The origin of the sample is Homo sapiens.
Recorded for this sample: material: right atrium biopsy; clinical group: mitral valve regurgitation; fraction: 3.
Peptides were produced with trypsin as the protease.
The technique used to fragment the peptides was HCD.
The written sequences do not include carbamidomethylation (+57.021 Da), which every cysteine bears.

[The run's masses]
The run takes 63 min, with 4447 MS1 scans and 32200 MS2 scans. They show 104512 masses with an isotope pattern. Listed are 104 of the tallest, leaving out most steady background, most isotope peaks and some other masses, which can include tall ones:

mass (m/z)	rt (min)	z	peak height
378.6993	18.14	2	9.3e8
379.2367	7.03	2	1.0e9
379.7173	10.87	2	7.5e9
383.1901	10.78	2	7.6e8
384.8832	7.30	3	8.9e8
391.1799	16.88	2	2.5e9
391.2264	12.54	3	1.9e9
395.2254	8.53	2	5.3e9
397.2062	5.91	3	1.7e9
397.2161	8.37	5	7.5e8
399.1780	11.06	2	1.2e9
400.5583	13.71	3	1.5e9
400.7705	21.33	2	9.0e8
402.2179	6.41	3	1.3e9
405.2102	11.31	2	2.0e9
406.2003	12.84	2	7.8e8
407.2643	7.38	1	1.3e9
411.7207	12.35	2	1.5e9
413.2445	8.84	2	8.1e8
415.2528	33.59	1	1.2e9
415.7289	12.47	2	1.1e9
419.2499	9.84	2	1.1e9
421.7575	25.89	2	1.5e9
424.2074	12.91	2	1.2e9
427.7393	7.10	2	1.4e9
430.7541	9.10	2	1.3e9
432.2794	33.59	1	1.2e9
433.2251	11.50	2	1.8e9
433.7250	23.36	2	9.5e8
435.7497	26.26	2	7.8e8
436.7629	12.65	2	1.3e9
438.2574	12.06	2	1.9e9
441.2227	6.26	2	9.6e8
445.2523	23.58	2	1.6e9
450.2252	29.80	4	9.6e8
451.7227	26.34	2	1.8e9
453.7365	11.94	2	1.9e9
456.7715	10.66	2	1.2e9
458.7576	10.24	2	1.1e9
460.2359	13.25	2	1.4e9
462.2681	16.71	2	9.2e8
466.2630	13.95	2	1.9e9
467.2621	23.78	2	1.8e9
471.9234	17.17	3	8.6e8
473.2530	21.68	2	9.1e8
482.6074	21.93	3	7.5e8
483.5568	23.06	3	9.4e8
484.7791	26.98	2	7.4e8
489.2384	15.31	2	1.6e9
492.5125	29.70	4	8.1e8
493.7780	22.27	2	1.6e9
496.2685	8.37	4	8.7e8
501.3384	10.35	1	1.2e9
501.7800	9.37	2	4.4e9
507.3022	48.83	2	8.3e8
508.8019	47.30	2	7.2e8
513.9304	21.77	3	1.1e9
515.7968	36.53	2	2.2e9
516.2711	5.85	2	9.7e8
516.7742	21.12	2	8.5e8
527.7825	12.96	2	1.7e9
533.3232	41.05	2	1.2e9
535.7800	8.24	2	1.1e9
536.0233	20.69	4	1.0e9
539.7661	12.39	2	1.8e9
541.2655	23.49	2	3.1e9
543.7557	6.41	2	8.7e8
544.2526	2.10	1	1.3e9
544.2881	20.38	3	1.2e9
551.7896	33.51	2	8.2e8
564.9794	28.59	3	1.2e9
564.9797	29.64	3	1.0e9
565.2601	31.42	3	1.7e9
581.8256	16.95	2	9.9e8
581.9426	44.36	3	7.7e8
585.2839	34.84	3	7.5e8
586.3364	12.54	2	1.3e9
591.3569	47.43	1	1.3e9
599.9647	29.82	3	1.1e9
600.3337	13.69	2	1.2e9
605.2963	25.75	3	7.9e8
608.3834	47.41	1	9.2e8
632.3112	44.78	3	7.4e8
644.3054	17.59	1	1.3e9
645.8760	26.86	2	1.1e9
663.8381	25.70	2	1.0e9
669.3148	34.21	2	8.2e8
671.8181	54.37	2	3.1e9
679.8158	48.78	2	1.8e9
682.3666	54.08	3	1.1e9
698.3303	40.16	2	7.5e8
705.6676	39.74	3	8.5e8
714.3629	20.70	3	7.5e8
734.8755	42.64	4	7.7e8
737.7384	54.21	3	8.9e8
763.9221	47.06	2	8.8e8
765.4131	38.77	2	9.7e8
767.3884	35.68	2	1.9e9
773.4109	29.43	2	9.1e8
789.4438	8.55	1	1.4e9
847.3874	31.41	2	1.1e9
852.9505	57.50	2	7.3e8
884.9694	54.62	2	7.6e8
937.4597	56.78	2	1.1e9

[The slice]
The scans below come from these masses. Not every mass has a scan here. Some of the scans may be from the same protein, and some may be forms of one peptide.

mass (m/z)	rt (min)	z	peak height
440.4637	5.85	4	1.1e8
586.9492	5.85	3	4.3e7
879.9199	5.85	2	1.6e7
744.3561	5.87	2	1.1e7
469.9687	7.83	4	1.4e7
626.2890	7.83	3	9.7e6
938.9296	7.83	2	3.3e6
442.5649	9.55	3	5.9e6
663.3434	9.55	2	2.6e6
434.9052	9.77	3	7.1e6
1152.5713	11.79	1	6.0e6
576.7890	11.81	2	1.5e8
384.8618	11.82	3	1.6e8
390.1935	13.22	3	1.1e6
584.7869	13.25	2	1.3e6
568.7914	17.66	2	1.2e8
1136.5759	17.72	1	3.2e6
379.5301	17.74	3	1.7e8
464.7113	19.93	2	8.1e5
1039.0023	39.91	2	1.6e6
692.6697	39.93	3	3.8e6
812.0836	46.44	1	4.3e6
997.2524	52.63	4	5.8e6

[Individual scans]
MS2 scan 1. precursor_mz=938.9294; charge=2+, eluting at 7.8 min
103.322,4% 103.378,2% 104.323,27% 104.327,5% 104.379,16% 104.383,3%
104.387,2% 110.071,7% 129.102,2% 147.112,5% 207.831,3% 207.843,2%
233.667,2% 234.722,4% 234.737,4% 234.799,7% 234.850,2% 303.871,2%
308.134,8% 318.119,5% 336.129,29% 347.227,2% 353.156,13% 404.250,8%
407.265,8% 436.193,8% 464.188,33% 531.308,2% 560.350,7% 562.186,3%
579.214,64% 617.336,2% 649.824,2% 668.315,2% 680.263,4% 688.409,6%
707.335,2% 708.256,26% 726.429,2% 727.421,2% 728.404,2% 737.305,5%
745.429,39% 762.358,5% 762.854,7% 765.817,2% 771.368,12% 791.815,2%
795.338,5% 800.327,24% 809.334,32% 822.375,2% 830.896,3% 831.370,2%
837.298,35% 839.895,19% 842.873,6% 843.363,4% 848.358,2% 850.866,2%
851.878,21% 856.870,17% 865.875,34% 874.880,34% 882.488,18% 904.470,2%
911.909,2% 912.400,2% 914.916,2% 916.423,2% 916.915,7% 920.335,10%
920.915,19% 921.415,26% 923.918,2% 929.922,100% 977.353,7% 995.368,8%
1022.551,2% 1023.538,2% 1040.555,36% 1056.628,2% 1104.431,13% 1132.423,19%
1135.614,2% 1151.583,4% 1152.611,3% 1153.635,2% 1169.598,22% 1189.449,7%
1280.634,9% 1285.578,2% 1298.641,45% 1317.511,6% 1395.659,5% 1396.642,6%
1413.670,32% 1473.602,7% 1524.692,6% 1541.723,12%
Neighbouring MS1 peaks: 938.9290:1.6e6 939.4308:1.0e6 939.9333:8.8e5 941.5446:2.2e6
Peak annotations:
147.112 y1
347.227 y3
404.250 y4
560.350 y5
688.409 y6
745.429 y7
882.488 y8
1040.555 y10
1169.598 y11
1298.641 y12
649.824 y12^2
1413.670 y13
707.335 y13^2
1541.723 y14
771.368 y14^2
839.895 y15^2
336.129 b3
464.188 b4
579.214 b5
708.256 b6
837.298 b7
995.368 b9
1132.423 b10
1189.449 b11
1317.511 b12
1473.602 b13
737.305 b13^2
765.817 b14^2
809.334 b15^2
865.875 b16^2
129.102 y1-H2O
727.421 y7-H2O
728.404 y7-NH3
1022.551 y10-H2O
1023.538 y10-NH3
1151.583 y11-H2O
1280.634 y12-H2O
1395.659 y13-H2O
1396.642 y13-NH3
1524.692 y14-NH3
762.358 y14-H2O^2
762.854 y14-NH3^2
830.896 y15-H2O^2
318.119 b3-H2O
562.186 b5-NH3
920.335 b8-H2O
977.353 b9-H2O
800.327 b15-H2O^2
856.870 b16-H2O^2
308.134 a3
436.193 a4
680.263 a6
1104.431 a10
929.922 prec-H2O^2
353.156 internal SHQ
110.071 imm(H)
Proposed peptide: [Gln->pyro-Glu]-QSHQDEETGHGQRGSIK
Confidence: confident, 99%
Also possible: nothing close
Protein: Sarcoplasmic reticulum histidine-rich calcium-binding protein (HRC, P23327)

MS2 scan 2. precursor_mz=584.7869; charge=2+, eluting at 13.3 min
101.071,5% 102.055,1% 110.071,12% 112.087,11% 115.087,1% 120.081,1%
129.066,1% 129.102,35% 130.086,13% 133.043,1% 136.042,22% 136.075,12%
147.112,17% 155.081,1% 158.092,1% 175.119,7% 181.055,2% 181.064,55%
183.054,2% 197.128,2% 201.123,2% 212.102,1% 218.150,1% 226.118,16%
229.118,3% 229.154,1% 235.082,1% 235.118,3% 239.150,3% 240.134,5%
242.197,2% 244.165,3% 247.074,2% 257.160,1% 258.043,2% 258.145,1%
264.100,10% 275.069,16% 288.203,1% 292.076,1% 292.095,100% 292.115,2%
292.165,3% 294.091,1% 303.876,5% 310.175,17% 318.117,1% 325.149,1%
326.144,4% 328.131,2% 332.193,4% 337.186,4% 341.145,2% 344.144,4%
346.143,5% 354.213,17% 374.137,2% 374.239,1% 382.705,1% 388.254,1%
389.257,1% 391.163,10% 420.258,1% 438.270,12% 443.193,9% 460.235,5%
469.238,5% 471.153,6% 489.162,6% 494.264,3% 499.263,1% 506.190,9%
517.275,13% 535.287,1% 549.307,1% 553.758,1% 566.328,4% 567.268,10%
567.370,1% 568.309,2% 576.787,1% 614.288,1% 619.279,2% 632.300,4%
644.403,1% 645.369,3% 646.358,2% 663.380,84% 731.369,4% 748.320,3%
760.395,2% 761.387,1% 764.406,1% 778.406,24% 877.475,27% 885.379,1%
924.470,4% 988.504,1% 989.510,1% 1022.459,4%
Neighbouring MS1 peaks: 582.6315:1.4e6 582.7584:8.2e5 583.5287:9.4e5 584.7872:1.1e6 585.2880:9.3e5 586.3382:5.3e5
Peak annotations:
147.112 y1
310.175 y2
438.270 y3
566.328 y4
663.380 y5
332.193 y5^2
778.406 y6
877.475 y7
292.095 b2
391.163 b3
506.190 b4
1022.459 b8
129.102 y1-H2O
130.086 y1-NH3
292.165 y2-H2O
420.258 y3-H2O
549.307 y4-NH3
646.358 y5-NH3
760.395 y6-H2O
761.387 y6-NH3
988.504 y8-NH3
494.264 y8-H2O^2
275.069 b2-NH3
374.137 b3-NH3
489.162 b4-NH3
136.042 a1
264.100 a2
226.118 internal PQ
257.160 internal QK
341.145 internal DPQ
354.213 internal PQK
469.238 internal DPQK
517.275 internal PQKY
101.071 imm(Q)
136.075 imm(Y)
989.510 y8-NH3 isotope
Proposed peptide: M[Dioxidation]QVDPQKYK
Confidence: probable, 90%
Also possible: nothing close
Protein: Solute carrier family 25 member 3 (SLC25A3, Q00325)

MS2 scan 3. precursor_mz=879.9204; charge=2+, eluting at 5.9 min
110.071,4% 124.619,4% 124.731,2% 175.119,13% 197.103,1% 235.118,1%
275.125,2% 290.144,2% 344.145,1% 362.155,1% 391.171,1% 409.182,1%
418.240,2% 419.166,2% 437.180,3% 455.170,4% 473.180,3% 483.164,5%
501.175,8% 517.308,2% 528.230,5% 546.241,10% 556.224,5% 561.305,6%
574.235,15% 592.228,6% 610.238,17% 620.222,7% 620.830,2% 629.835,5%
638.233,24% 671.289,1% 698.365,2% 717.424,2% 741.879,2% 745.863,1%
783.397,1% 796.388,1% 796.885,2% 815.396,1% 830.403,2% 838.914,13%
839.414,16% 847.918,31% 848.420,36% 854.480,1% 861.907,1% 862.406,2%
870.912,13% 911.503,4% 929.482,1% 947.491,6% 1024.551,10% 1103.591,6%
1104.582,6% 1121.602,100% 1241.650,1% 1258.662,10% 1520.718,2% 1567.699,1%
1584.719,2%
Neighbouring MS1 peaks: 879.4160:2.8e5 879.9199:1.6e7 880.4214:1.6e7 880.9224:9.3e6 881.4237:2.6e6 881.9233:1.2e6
Peak annotations:
175.119 y1
290.144 y2
418.240 y3
517.308 y4
717.424 y6
854.480 y7
911.503 y8
1024.551 y9
1121.602 y10
561.305 y10^2
1258.662 y11
629.835 y11^2
698.365 y12^2
741.879 y13^2
815.396 y14^2
501.175 b4
638.233 b5
1584.719 b14
1103.591 y10-H2O
1104.582 y10-NH3
620.830 y11-H2O^2
783.397 y14-CH4SO^2
437.180 b4-CH4SO
483.164 b4-H2O
574.235 b5-CH4SO
620.222 b5-H2O
671.289 b6-CH4SO
1520.718 b14-CH4SO
1567.699 b14-NH3
473.180 a4
610.238 a5
847.918 prec-CH4SO^2
870.912 prec-H2O^2
235.118 internal HP
275.125 internal HH
344.145 internal SHH-H2O
362.155 internal SHH
409.182 internal P[Oxidation]GHT
110.071 imm(H)
848.420 prec-CH4SO^2 isotope
Proposed peptide: EM[Oxidation]SHHPP[Oxidation]GHTVVKDR
Confidence: probable, 90%
Also possible: nothing close
Protein: Sarcoplasmic reticulum histidine-rich calcium-binding protein (HRC, P23327)

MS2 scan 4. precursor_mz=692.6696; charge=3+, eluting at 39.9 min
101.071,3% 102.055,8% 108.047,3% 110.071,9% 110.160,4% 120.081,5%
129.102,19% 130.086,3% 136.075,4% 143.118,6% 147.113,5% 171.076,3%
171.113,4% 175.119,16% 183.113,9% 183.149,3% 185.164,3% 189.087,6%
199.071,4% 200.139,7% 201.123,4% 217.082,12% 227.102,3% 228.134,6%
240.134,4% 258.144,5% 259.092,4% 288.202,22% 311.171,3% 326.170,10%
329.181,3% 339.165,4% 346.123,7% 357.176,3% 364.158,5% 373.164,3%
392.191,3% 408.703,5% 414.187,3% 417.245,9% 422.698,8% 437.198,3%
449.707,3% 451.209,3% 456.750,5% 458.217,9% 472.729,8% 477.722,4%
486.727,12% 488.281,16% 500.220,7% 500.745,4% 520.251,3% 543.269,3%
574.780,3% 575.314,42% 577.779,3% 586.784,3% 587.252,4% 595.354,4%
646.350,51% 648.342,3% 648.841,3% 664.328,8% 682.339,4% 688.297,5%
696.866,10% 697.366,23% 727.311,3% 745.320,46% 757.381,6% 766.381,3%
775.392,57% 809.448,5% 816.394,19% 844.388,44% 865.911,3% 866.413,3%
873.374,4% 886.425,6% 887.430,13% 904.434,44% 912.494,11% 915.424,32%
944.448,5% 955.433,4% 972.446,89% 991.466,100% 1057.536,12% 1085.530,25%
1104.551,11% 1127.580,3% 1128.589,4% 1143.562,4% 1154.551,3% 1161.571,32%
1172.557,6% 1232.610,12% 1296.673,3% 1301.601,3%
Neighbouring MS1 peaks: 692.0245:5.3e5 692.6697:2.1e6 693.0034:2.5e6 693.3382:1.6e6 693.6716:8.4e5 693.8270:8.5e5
Peak annotations:
175.119 y1
288.202 y2
417.245 y3
488.281 y4
575.314 y5
646.350 y6
775.392 y7
904.434 y8
991.466 y9
1104.551 y10
1161.571 y11
1232.610 y12
500.220 b4
587.252 b5
688.297 b6
745.320 b7
373.164 b7^2
844.388 b8
422.698 b8^2
915.424 b9
458.217 b9^2
972.446 b10
486.727 b10^2
1085.530 b11
543.269 b11^2
1172.557 b12
586.784 b12^2
1301.601 b13
757.381 y7-H2O
886.425 y8-H2O
1143.562 y11-H2O
727.311 b7-H2O
364.158 b7-H2O^2
414.187 b8-NH3^2
449.707 b9-NH3^2
477.722 b10-H2O^2
1154.551 b12-H2O
577.779 b12-H2O^2
816.394 a8
887.430 a9
944.448 a10
1057.536 a11
143.118 internal VA-CO
171.076 internal ST-H2O
171.113 internal VA
183.113 internal LS-H2O
189.087 internal ST
199.071 internal SE-H2O
201.123 internal LS
217.082 internal SE
228.134 internal GVA
240.134 internal TGV-H2O
258.144 internal TGV
259.092 internal EE
329.181 internal TGVA
346.123 internal SEE
102.055 imm(E)
Proposed peptide: N[Deamidated]RNNSTGVAGLSEEASAELR
Confidence: possible, 50%
Also possible: NRNN[Deamidated]STGVAGLSEEASAELR (unlikely, 25%); NRN[Deamidated]NSTGVAGLSEEASAELR (unlikely, 25%)
These differ only in where the modification sits.
Protein: Sarcoplasmic reticulum histidine-rich calcium-binding protein (HRC, P23327)

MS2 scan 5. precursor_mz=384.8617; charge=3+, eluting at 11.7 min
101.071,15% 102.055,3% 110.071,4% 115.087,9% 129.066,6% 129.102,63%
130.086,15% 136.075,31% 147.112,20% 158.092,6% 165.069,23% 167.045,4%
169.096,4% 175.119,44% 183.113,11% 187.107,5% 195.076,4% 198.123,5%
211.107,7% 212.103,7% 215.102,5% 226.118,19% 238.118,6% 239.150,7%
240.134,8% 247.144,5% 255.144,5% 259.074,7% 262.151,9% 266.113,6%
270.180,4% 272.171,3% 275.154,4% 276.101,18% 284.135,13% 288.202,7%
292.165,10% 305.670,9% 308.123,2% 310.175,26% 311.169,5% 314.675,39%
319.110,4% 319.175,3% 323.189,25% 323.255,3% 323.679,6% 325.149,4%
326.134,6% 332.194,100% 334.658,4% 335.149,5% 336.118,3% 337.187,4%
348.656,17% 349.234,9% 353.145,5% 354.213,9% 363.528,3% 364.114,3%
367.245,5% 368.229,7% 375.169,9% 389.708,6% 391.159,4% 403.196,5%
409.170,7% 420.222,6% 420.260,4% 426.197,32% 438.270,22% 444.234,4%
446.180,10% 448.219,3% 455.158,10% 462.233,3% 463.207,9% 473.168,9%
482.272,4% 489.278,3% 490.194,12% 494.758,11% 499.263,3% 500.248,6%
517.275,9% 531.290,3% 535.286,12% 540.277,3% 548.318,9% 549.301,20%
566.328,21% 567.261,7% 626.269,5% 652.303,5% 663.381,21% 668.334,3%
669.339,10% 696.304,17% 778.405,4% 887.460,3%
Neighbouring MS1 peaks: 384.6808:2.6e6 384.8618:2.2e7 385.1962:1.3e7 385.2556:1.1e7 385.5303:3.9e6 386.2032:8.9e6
Against scan 2, this peptide measures about 16.00 Da lighter. Shared peaks include that scan's y1, y2, y3, y4, y5, y5^2 and y6. Shifted by that mass: scan 2's b2 to 276.101, b3 to 375.169, b4 to 490.194.
Peak annotations:
147.112 y1
310.175 y2
438.270 y3
566.328 y4
663.381 y5
332.194 y5^2
778.405 y6
389.708 y6^2
276.101 b2
375.169 b3
490.194 b4
129.102 y1-H2O
130.086 y1-NH3
292.165 y2-H2O
420.260 y3-H2O
548.318 y4-H2O
549.301 y4-NH3
275.154 y4-NH3^2
323.679 y5-NH3^2
494.758 y8-NH3^2
212.103 b2-CH4SO
259.074 b2-NH3
311.169 b3-CH4SO
426.197 b4-CH4SO
473.168 b4-NH3
363.528 prec-CH4SO^3
354.213 internal PQK
420.222 internal QKY
517.275 internal PQKY
101.071 imm(Q)
136.075 imm(Y)
Proposed peptide: M[Oxidation]QVDPQKYK
Confidence: confident, 99%
Also possible: nothing close
Protein: Solute carrier family 25 member 3 (SLC25A3, Q00325)

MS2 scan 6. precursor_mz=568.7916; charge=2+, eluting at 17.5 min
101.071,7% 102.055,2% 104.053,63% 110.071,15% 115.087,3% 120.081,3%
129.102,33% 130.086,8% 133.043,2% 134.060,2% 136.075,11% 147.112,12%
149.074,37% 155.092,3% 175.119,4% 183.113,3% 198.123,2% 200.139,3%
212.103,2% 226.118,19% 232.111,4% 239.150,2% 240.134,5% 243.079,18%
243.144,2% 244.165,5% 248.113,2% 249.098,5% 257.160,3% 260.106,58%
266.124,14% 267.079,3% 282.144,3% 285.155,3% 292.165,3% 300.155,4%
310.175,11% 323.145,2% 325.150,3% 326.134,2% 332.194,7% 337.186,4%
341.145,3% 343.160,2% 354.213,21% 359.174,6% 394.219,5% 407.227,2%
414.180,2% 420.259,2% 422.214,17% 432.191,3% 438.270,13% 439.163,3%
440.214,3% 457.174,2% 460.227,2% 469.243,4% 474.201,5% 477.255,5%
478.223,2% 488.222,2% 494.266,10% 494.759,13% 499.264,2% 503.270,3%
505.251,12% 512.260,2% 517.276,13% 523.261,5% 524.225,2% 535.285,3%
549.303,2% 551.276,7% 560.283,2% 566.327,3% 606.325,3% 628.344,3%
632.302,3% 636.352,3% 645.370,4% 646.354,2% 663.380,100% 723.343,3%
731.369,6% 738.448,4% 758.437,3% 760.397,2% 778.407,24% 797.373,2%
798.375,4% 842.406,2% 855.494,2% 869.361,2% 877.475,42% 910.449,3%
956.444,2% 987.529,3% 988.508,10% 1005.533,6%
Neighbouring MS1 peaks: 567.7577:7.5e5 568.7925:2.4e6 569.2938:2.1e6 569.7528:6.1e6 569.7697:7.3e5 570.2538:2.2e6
Compared with scan 5, this peptide measures about 15.99 Da lighter. The peaks in common include scan 5's y1, y2, y3, y4, y5, y5^2 and y6. Shifted by that mass: that scan's b2 to 260.106, b3 to 359.174, b4 to 474.201.
Peak annotations:
147.112 y1
310.175 y2
438.270 y3
566.327 y4
663.380 y5
332.194 y5^2
778.407 y6
877.475 y7
1005.533 y8
503.270 y8^2
260.106 b2
359.174 b3
474.201 b4
129.102 y1-H2O
130.086 y1-NH3
292.165 y2-H2O
420.259 y3-H2O
549.303 y4-NH3
646.354 y5-NH3
760.397 y6-H2O
987.529 y8-H2O
988.508 y8-NH3
494.266 y8-H2O^2
494.759 y8-NH3^2
243.079 b2-NH3
457.174 b4-NH3
232.111 a2
198.123 internal PQ-CO
226.118 internal PQ
257.160 internal QK
341.145 internal DPQ
343.160 internal QVD
354.213 internal PQK
440.214 internal QVDP
517.276 internal PQKY
101.071 imm(Q)
104.053 imm(M)
136.075 imm(Y)
Proposed peptide: MQVDPQKYK
Confidence: confident, 99%
Also possible: nothing close
Protein: Solute carrier family 25 member 3 (SLC25A3, Q00325)

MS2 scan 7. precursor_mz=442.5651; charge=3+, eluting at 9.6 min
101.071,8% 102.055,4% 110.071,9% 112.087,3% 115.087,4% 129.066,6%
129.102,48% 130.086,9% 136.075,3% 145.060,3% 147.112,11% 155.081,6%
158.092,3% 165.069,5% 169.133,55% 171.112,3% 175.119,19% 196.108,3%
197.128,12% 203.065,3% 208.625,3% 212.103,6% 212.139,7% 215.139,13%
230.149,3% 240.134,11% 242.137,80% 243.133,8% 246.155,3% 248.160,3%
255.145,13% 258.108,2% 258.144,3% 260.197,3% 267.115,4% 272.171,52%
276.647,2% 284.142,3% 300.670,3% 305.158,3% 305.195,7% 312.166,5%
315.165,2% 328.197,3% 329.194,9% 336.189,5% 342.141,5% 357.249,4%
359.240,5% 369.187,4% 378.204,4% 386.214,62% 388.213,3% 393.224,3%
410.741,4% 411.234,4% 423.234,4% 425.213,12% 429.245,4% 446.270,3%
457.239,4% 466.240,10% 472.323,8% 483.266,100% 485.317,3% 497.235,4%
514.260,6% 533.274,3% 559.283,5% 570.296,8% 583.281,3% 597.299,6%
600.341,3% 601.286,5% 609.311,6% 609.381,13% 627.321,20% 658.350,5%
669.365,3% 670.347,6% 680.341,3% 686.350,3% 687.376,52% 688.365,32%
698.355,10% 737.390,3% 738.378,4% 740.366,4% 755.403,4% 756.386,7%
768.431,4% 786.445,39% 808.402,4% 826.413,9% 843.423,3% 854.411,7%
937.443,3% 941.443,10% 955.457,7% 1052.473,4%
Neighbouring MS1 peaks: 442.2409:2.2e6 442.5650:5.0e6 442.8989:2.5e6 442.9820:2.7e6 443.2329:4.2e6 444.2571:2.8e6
Peak annotations:
175.119 y1
272.171 y2
329.194 y3
386.214 y4
483.266 y5
242.137 y5^2
570.296 y6
627.321 y7
698.355 y8
826.413 y10
955.457 y11
243.133 b2
756.386 b8
843.423 b9
158.092 y1-NH3
255.145 y2-NH3
312.166 y3-NH3
369.187 y4-NH3
466.240 y5-NH3
276.647 y6-H2O^2
609.311 y7-H2O
305.158 y7-H2O^2
680.341 y8-H2O
808.402 y10-H2O
937.443 y11-H2O
533.274 y12-H2O^2
738.378 b8-H2O
215.139 a2
101.071 internal GA-CO
129.066 internal GA
145.060 internal GS
155.081 internal PG
212.103 internal PGG
230.149 internal EK-CO
240.134 internal EK-H2O
258.108 internal EGA
258.144 internal EK
315.165 internal KEG
102.055 imm(E)
112.087 imm(R-NH3)
Proposed peptide: LEKEGAAGSPGGPR
Confidence: confident, 99%
Also possible: nothing close
Protein: Smoothelin (SMTN, P53814)

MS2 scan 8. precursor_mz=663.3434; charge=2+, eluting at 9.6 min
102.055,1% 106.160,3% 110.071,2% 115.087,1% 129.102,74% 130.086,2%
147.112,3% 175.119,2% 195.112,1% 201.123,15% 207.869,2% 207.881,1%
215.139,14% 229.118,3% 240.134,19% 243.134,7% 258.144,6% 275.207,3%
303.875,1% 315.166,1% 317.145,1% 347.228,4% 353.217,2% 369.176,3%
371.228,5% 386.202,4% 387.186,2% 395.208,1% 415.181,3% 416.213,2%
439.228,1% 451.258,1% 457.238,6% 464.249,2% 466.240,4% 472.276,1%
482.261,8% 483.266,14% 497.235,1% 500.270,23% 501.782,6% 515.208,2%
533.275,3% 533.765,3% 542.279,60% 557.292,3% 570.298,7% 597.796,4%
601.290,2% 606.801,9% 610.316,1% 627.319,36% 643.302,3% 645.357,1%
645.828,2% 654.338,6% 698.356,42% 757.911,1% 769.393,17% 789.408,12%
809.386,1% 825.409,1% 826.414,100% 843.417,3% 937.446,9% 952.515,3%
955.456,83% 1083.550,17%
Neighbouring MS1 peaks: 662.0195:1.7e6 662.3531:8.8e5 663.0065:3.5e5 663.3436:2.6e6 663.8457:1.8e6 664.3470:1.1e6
The same neutral mass as scan 7, in a different charge state and at about the same time. The peaks in common include scan 7's b9, y1, y5, y6, y7, y8, y10 and y11.
Peak annotations:
175.119 y1
483.266 y5
570.298 y6
627.319 y7
698.356 y8
769.393 y9
826.414 y10
955.456 y11
1083.550 y12
542.279 y12^2
606.801 y13^2
243.134 b2
371.228 b3
500.270 b4
557.292 b5
843.417 b9
466.240 y5-NH3
809.386 y10-NH3
937.446 y11-H2O
533.275 y12-H2O^2
533.765 y12-NH3^2
597.796 y13-H2O^2
353.217 b3-H2O
482.261 b4-H2O
610.316 b6-H2O
825.409 b9-H2O
215.139 a2
472.276 a4
654.338 prec-H2O^2
240.134 internal EK-H2O
258.144 internal EK
315.166 internal KEG
369.176 internal EKE-H2O
386.202 internal KEGA
387.186 internal EKE
102.055 imm(E)
Proposed peptide: LEKEGAAGSPGGPR
Confidence: confident, 99%
Also possible: nothing close
Protein: Smoothelin (SMTN, P53814)

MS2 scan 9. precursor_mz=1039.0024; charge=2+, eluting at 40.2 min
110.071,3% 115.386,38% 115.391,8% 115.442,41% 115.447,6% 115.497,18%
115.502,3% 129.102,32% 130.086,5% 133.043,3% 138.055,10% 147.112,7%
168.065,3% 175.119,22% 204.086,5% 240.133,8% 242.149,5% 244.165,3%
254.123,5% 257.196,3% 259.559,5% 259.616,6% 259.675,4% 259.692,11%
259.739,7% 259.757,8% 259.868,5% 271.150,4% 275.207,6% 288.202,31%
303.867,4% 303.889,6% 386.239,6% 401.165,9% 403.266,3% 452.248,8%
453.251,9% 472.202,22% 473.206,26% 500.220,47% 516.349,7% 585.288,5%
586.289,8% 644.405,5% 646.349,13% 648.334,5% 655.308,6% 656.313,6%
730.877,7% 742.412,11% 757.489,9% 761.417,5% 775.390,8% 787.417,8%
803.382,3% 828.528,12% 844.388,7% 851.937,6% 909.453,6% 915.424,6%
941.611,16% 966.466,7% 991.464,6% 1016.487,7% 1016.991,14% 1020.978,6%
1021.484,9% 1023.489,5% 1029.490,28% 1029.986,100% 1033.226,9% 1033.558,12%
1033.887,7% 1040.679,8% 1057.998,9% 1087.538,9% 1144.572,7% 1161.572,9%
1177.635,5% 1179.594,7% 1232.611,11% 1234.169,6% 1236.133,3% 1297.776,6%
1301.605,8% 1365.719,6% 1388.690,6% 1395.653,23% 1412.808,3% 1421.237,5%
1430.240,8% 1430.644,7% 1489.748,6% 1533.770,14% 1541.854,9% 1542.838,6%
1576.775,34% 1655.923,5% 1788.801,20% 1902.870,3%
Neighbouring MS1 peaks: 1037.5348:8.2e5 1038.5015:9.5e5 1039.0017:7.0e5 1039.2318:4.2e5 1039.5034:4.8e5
Peak annotations:
175.119 y1
288.202 y2
646.349 y6
775.390 y7
991.464 y9
1161.572 y11
1232.611 y12
1388.690 y14
1489.748 y15
1576.775 y16
271.150 b2
500.220 b4
844.388 b8
915.424 b9
1301.605 b13
1430.644 b14
1788.801 b18
254.123 b2-NH3
1029.490 prec-H2O^2
1029.986 prec-NH3^2
242.149 internal AGL
473.206 internal RNN[Deamidated]S
Proposed peptide: NRNN[Deamidated]STGVAGLSEEASAELR isolated at M+1
Confidence: probable, 85%
Also possible: nothing close
Protein: Sarcoplasmic reticulum histidine-rich calcium-binding protein (HRC, P23327)

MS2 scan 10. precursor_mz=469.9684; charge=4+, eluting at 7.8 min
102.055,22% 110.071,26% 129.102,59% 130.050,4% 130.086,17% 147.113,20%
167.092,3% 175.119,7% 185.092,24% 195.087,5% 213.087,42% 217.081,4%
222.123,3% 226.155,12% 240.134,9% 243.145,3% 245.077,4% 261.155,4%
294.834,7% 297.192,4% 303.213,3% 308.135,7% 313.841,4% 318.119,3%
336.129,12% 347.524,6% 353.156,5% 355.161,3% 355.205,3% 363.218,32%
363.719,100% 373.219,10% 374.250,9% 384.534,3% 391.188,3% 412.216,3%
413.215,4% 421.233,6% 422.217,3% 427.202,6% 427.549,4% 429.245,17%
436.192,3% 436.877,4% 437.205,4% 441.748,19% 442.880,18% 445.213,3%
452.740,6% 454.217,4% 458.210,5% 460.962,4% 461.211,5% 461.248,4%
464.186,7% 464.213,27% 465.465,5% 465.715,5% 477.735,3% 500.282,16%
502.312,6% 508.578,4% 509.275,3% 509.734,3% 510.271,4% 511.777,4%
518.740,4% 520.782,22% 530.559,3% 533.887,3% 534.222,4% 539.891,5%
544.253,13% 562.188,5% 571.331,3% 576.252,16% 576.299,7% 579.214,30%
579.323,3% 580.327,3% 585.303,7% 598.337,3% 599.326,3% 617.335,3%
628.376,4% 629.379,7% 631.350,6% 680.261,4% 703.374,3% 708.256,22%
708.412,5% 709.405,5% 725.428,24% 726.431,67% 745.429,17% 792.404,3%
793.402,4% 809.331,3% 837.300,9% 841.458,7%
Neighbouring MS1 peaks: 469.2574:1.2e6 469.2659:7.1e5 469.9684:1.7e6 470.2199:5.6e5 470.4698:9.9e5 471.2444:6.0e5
The same neutral mass as scan 1, in a different charge state and at about the same time. Shared peaks include scan 1's b3, b4, b5, b6, b7, b15^2, y1 and y7.
Peak annotations:
147.113 y1
745.429 y7
373.219 y7^2
441.748 y8^2
294.834 y8^3
313.841 y9^3
520.782 y10^2
347.524 y10^3
585.303 y11^2
336.129 b3
464.186 b4
579.214 b5
708.256 b6
837.300 b7
809.331 b15^2
539.891 b15^3
129.102 y1-H2O
130.086 y1-NH3
511.777 y10-H2O^2
576.299 y11-H2O^2
318.119 b3-H2O
562.188 b5-NH3
308.135 a3
436.192 a4
680.261 a6
465.465 prec-H2O^4
465.715 prec-NH3^4
353.156 internal SHQ
102.055 imm(E)
110.071 imm(H)
Proposed peptide: [Gln->pyro-Glu]-QSHQDEETGHGQRGSIK
Confidence: confident, 99%
Also possible: nothing close
Protein: Sarcoplasmic reticulum histidine-rich calcium-binding protein (HRC, P23327)

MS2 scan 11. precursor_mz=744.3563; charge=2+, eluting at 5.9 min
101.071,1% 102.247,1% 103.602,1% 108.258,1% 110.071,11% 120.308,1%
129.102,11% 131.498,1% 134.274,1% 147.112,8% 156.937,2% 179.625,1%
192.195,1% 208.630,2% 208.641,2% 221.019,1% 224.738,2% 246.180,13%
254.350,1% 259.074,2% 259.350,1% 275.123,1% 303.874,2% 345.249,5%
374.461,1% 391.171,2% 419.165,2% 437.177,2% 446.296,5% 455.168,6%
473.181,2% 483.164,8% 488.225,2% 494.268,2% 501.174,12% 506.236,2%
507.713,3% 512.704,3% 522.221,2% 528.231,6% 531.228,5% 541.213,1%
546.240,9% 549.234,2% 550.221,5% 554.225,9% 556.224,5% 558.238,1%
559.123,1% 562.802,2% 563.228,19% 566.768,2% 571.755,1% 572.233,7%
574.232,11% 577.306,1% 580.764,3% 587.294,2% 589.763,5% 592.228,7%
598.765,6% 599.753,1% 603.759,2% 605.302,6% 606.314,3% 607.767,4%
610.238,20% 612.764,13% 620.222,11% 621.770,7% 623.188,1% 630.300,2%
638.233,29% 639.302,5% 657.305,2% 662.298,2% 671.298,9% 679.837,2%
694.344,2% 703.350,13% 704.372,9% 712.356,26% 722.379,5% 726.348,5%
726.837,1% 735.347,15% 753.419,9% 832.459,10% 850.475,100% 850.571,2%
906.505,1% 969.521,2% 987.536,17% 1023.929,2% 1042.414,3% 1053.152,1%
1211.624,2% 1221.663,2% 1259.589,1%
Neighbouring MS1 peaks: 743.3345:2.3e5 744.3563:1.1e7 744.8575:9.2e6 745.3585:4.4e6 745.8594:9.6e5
Against scan 3, the neutral mass is about 271.13 Da lighter. The peaks in common include that scan's b4 and b5. Moved by the same mass: that scan's y3 to 147.112 (y1 here), y4 to 246.180 (y2 here), y6 to 446.296 (y4 here), y9 to 753.419 (y7 here), y10 to 850.475 (y8 here).
Peak annotations:
147.112 y1
246.180 y2
345.249 y3
446.296 y4
753.419 y7
850.475 y8
987.536 y9
494.268 y9^2
562.802 y10^2
1211.624 y11
606.314 y11^2
679.837 y12^2
501.174 b4
638.233 b5
1042.414 b9
572.233 b10^2
621.770 b11^2
671.298 b12^2
129.102 y1-H2O
832.459 y8-H2O
969.521 y9-H2O
259.074 b2-H2O
437.177 b4-CH4SO
483.164 b4-H2O
574.232 b5-CH4SO
620.222 b5-H2O
512.704 b9-H2O^2
563.228 b10-H2O^2
612.764 b11-H2O^2
662.298 b12-H2O^2
473.181 a4
610.238 a5
712.356 prec-CH4SO^2
735.347 prec-H2O^2
275.123 internal HH
506.236 internal PP[Oxidation]GHT
605.302 internal PP[Oxidation]GHTV
110.071 imm(H)
Proposed peptide: EM[Oxidation]SHHPP[Oxidation]GHTVVK
Confidence: likely, 70%
Also possible: nothing close
Protein: Sarcoplasmic reticulum histidine-rich calcium-binding protein (HRC, P23327), if the peptide is right

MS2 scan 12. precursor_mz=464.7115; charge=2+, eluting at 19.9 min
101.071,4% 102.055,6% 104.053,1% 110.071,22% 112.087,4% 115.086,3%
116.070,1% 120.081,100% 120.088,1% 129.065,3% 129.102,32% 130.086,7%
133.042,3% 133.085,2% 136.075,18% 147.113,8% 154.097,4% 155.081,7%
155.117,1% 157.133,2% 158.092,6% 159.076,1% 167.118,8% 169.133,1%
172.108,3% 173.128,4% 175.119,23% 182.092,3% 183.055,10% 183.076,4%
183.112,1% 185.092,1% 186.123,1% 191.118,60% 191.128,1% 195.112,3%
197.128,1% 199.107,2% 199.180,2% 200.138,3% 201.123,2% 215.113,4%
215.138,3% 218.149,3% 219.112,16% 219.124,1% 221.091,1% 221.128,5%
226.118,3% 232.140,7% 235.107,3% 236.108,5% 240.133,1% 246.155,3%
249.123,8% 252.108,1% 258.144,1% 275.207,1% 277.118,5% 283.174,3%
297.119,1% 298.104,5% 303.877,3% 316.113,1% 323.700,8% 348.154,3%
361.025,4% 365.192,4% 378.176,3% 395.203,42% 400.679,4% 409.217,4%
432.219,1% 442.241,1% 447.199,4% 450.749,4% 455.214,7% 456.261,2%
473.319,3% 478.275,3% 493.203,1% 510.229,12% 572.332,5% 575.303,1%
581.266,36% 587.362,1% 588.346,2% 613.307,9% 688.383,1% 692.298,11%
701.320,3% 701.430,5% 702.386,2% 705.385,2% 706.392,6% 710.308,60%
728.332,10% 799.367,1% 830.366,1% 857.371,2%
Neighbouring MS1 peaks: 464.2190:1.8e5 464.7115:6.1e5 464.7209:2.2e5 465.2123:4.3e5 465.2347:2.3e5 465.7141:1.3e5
Peak annotations:
175.119 y1
232.140 y2
395.203 y3
510.229 y4
581.266 y5
710.308 y6
857.371 y7
219.112 b2
348.154 b3
158.092 y1-NH3
215.113 y2-NH3
378.176 y3-NH3
493.203 y4-NH3
692.298 y6-H2O
191.118 a2
221.091 internal YG
249.123 internal FE-CO
277.118 internal FE
298.104 internal EAD-H2O
316.113 internal EAD
102.055 imm(E)
112.087 imm(R-NH3)
120.081 imm(F)
136.075 imm(Y)
Proposed peptide: AFEADYGR
Confidence: confident, 99%
Also possible: nothing close
Protein: Mitogen-activated protein kinase 4 (MAPK4, P31152)

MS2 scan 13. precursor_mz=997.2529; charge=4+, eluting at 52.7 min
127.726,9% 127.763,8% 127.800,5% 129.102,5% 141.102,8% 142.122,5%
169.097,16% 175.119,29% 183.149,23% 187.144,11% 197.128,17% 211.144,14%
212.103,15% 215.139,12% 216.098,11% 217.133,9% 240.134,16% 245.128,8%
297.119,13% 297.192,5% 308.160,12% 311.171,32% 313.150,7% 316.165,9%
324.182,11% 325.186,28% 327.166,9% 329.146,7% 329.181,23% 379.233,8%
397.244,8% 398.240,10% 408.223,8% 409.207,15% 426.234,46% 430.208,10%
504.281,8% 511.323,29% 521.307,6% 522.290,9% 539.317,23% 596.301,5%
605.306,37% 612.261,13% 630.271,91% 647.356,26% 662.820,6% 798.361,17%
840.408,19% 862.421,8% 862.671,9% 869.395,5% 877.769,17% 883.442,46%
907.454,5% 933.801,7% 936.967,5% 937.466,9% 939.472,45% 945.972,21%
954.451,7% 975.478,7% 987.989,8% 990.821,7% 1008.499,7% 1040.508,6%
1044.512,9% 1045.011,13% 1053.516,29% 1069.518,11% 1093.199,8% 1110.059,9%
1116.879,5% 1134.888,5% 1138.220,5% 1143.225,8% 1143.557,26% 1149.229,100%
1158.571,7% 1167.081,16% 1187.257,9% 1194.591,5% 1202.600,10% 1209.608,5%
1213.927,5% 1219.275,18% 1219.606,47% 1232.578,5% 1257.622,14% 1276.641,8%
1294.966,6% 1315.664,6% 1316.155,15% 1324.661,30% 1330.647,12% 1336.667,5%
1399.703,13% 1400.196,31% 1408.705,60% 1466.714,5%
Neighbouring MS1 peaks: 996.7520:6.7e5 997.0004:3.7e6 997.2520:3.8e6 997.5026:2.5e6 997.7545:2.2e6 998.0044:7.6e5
Peak annotations:
175.119 y1
647.356 y5
324.182 y5^2
1209.608 y9
605.306 y9^2
662.820 y10^2
945.972 y15^2
1053.516 y17^2
1110.059 y18^2
1167.081 y19^2
1202.600 y20^2
883.442 y22^3
1408.705 y24^2
939.472 y24^3
1040.508 y27^3
1069.518 y28^3
1093.199 y29^3
1116.879 y30^3
1149.229 y31^3
1219.275 y33^3
215.139 b2
329.181 b3
426.234 b4
539.317 b5
1336.667 b14
596.301 y9-H2O^2
936.967 y15-H2O^2
937.466 y15-NH3^2
987.989 y16-NH3^2
1044.512 y17-H2O^2
1045.011 y17-NH3^2
1158.571 y19-NH3^2
1315.664 y22-H2O^2
1316.155 y22-NH3^2
1399.703 y24-H2O^2
1400.196 y24-NH3^2
197.128 b2-H2O
311.171 b3-H2O
408.223 b4-H2O
409.207 b4-NH3
521.307 b5-H2O
522.290 b5-NH3
187.144 a2
398.240 a4
511.323 a5
141.102 internal PA-CO
169.097 internal PA
183.149 internal PL-CO
211.144 internal PL
212.103 internal NP
216.098 internal TN
217.133 internal PF-CO
240.134 internal PAA
245.128 internal PF
313.150 internal TNP
316.165 internal APF
325.186 internal NPL
327.166 internal PAAS
379.233 internal PLPA
430.208 internal PFAN
1219.606 y33^3 isotope
Proposed peptide: ITNPLPAASSTDPAPFANINTPVLQEDYRQDSQTRR isolated at M+2
Confidence: confident, 99%
Also possible: nothing close
Protein: Isoform 10 of Sorbin and SH3 domain-containing protein 2 (SORBS2, O94875-10)

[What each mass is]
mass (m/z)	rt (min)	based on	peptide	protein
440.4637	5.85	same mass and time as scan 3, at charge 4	EM[Oxidation]SHHPP[Oxidation]GHTVVKDR	HRC
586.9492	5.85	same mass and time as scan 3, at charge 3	EM[Oxidation]SHHPP[Oxidation]GHTVVKDR	HRC
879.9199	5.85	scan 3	EM[Oxidation]SHHPP[Oxidation]GHTVVKDR	HRC
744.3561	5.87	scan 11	EM[Oxidation]SHHPP[Oxidation]GHTVVK (uncertain)	HRC, if the peptide is right
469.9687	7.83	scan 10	[Gln->pyro-Glu]-QSHQDEETGHGQRGSIK	HRC
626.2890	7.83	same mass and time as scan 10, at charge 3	[Gln->pyro-Glu]-QSHQDEETGHGQRGSIK	HRC
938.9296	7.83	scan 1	[Gln->pyro-Glu]-QSHQDEETGHGQRGSIK	HRC
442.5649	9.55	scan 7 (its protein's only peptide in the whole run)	LEKEGAAGSPGGPR	SMTN (rests on one peptide)
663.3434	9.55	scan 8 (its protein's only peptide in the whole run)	LEKEGAAGSPGGPR	SMTN (rests on one peptide)
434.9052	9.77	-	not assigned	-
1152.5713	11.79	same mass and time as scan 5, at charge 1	M[Oxidation]QVDPQKYK	SLC25A3
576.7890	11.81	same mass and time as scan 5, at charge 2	M[Oxidation]QVDPQKYK	SLC25A3
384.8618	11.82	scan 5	M[Oxidation]QVDPQKYK	SLC25A3
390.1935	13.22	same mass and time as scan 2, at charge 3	M[Dioxidation]QVDPQKYK	SLC25A3
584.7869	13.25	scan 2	M[Dioxidation]QVDPQKYK	SLC25A3
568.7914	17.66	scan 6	MQVDPQKYK	SLC25A3
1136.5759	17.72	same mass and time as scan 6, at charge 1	MQVDPQKYK	SLC25A3
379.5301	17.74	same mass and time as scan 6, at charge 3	MQVDPQKYK	SLC25A3
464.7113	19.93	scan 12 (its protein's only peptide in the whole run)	AFEADYGR	MAPK4 (rests on one peptide)
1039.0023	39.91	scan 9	NRNN[Deamidated]STGVAGLSEEASAELR isolated at M+1	HRC
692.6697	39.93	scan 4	N[Deamidated]RNNSTGVAGLSEEASAELR (site uncertain)	HRC
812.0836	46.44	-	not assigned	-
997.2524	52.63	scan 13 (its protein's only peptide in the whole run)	ITNPLPAASSTDPAPFANINTPVLQEDYRQDSQTRR isolated at M+2	SORBS2 (rests on one peptide)

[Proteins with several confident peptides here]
- Scans 1, 3, 4, 9 and 10: 3 peptides of Sarcoplasmic reticulum histidine-rich calcium-binding protein (HRC, P23327). These scans cover residues 39-58 and 443-474 of its 699 residues. Scan 11 may belong here too.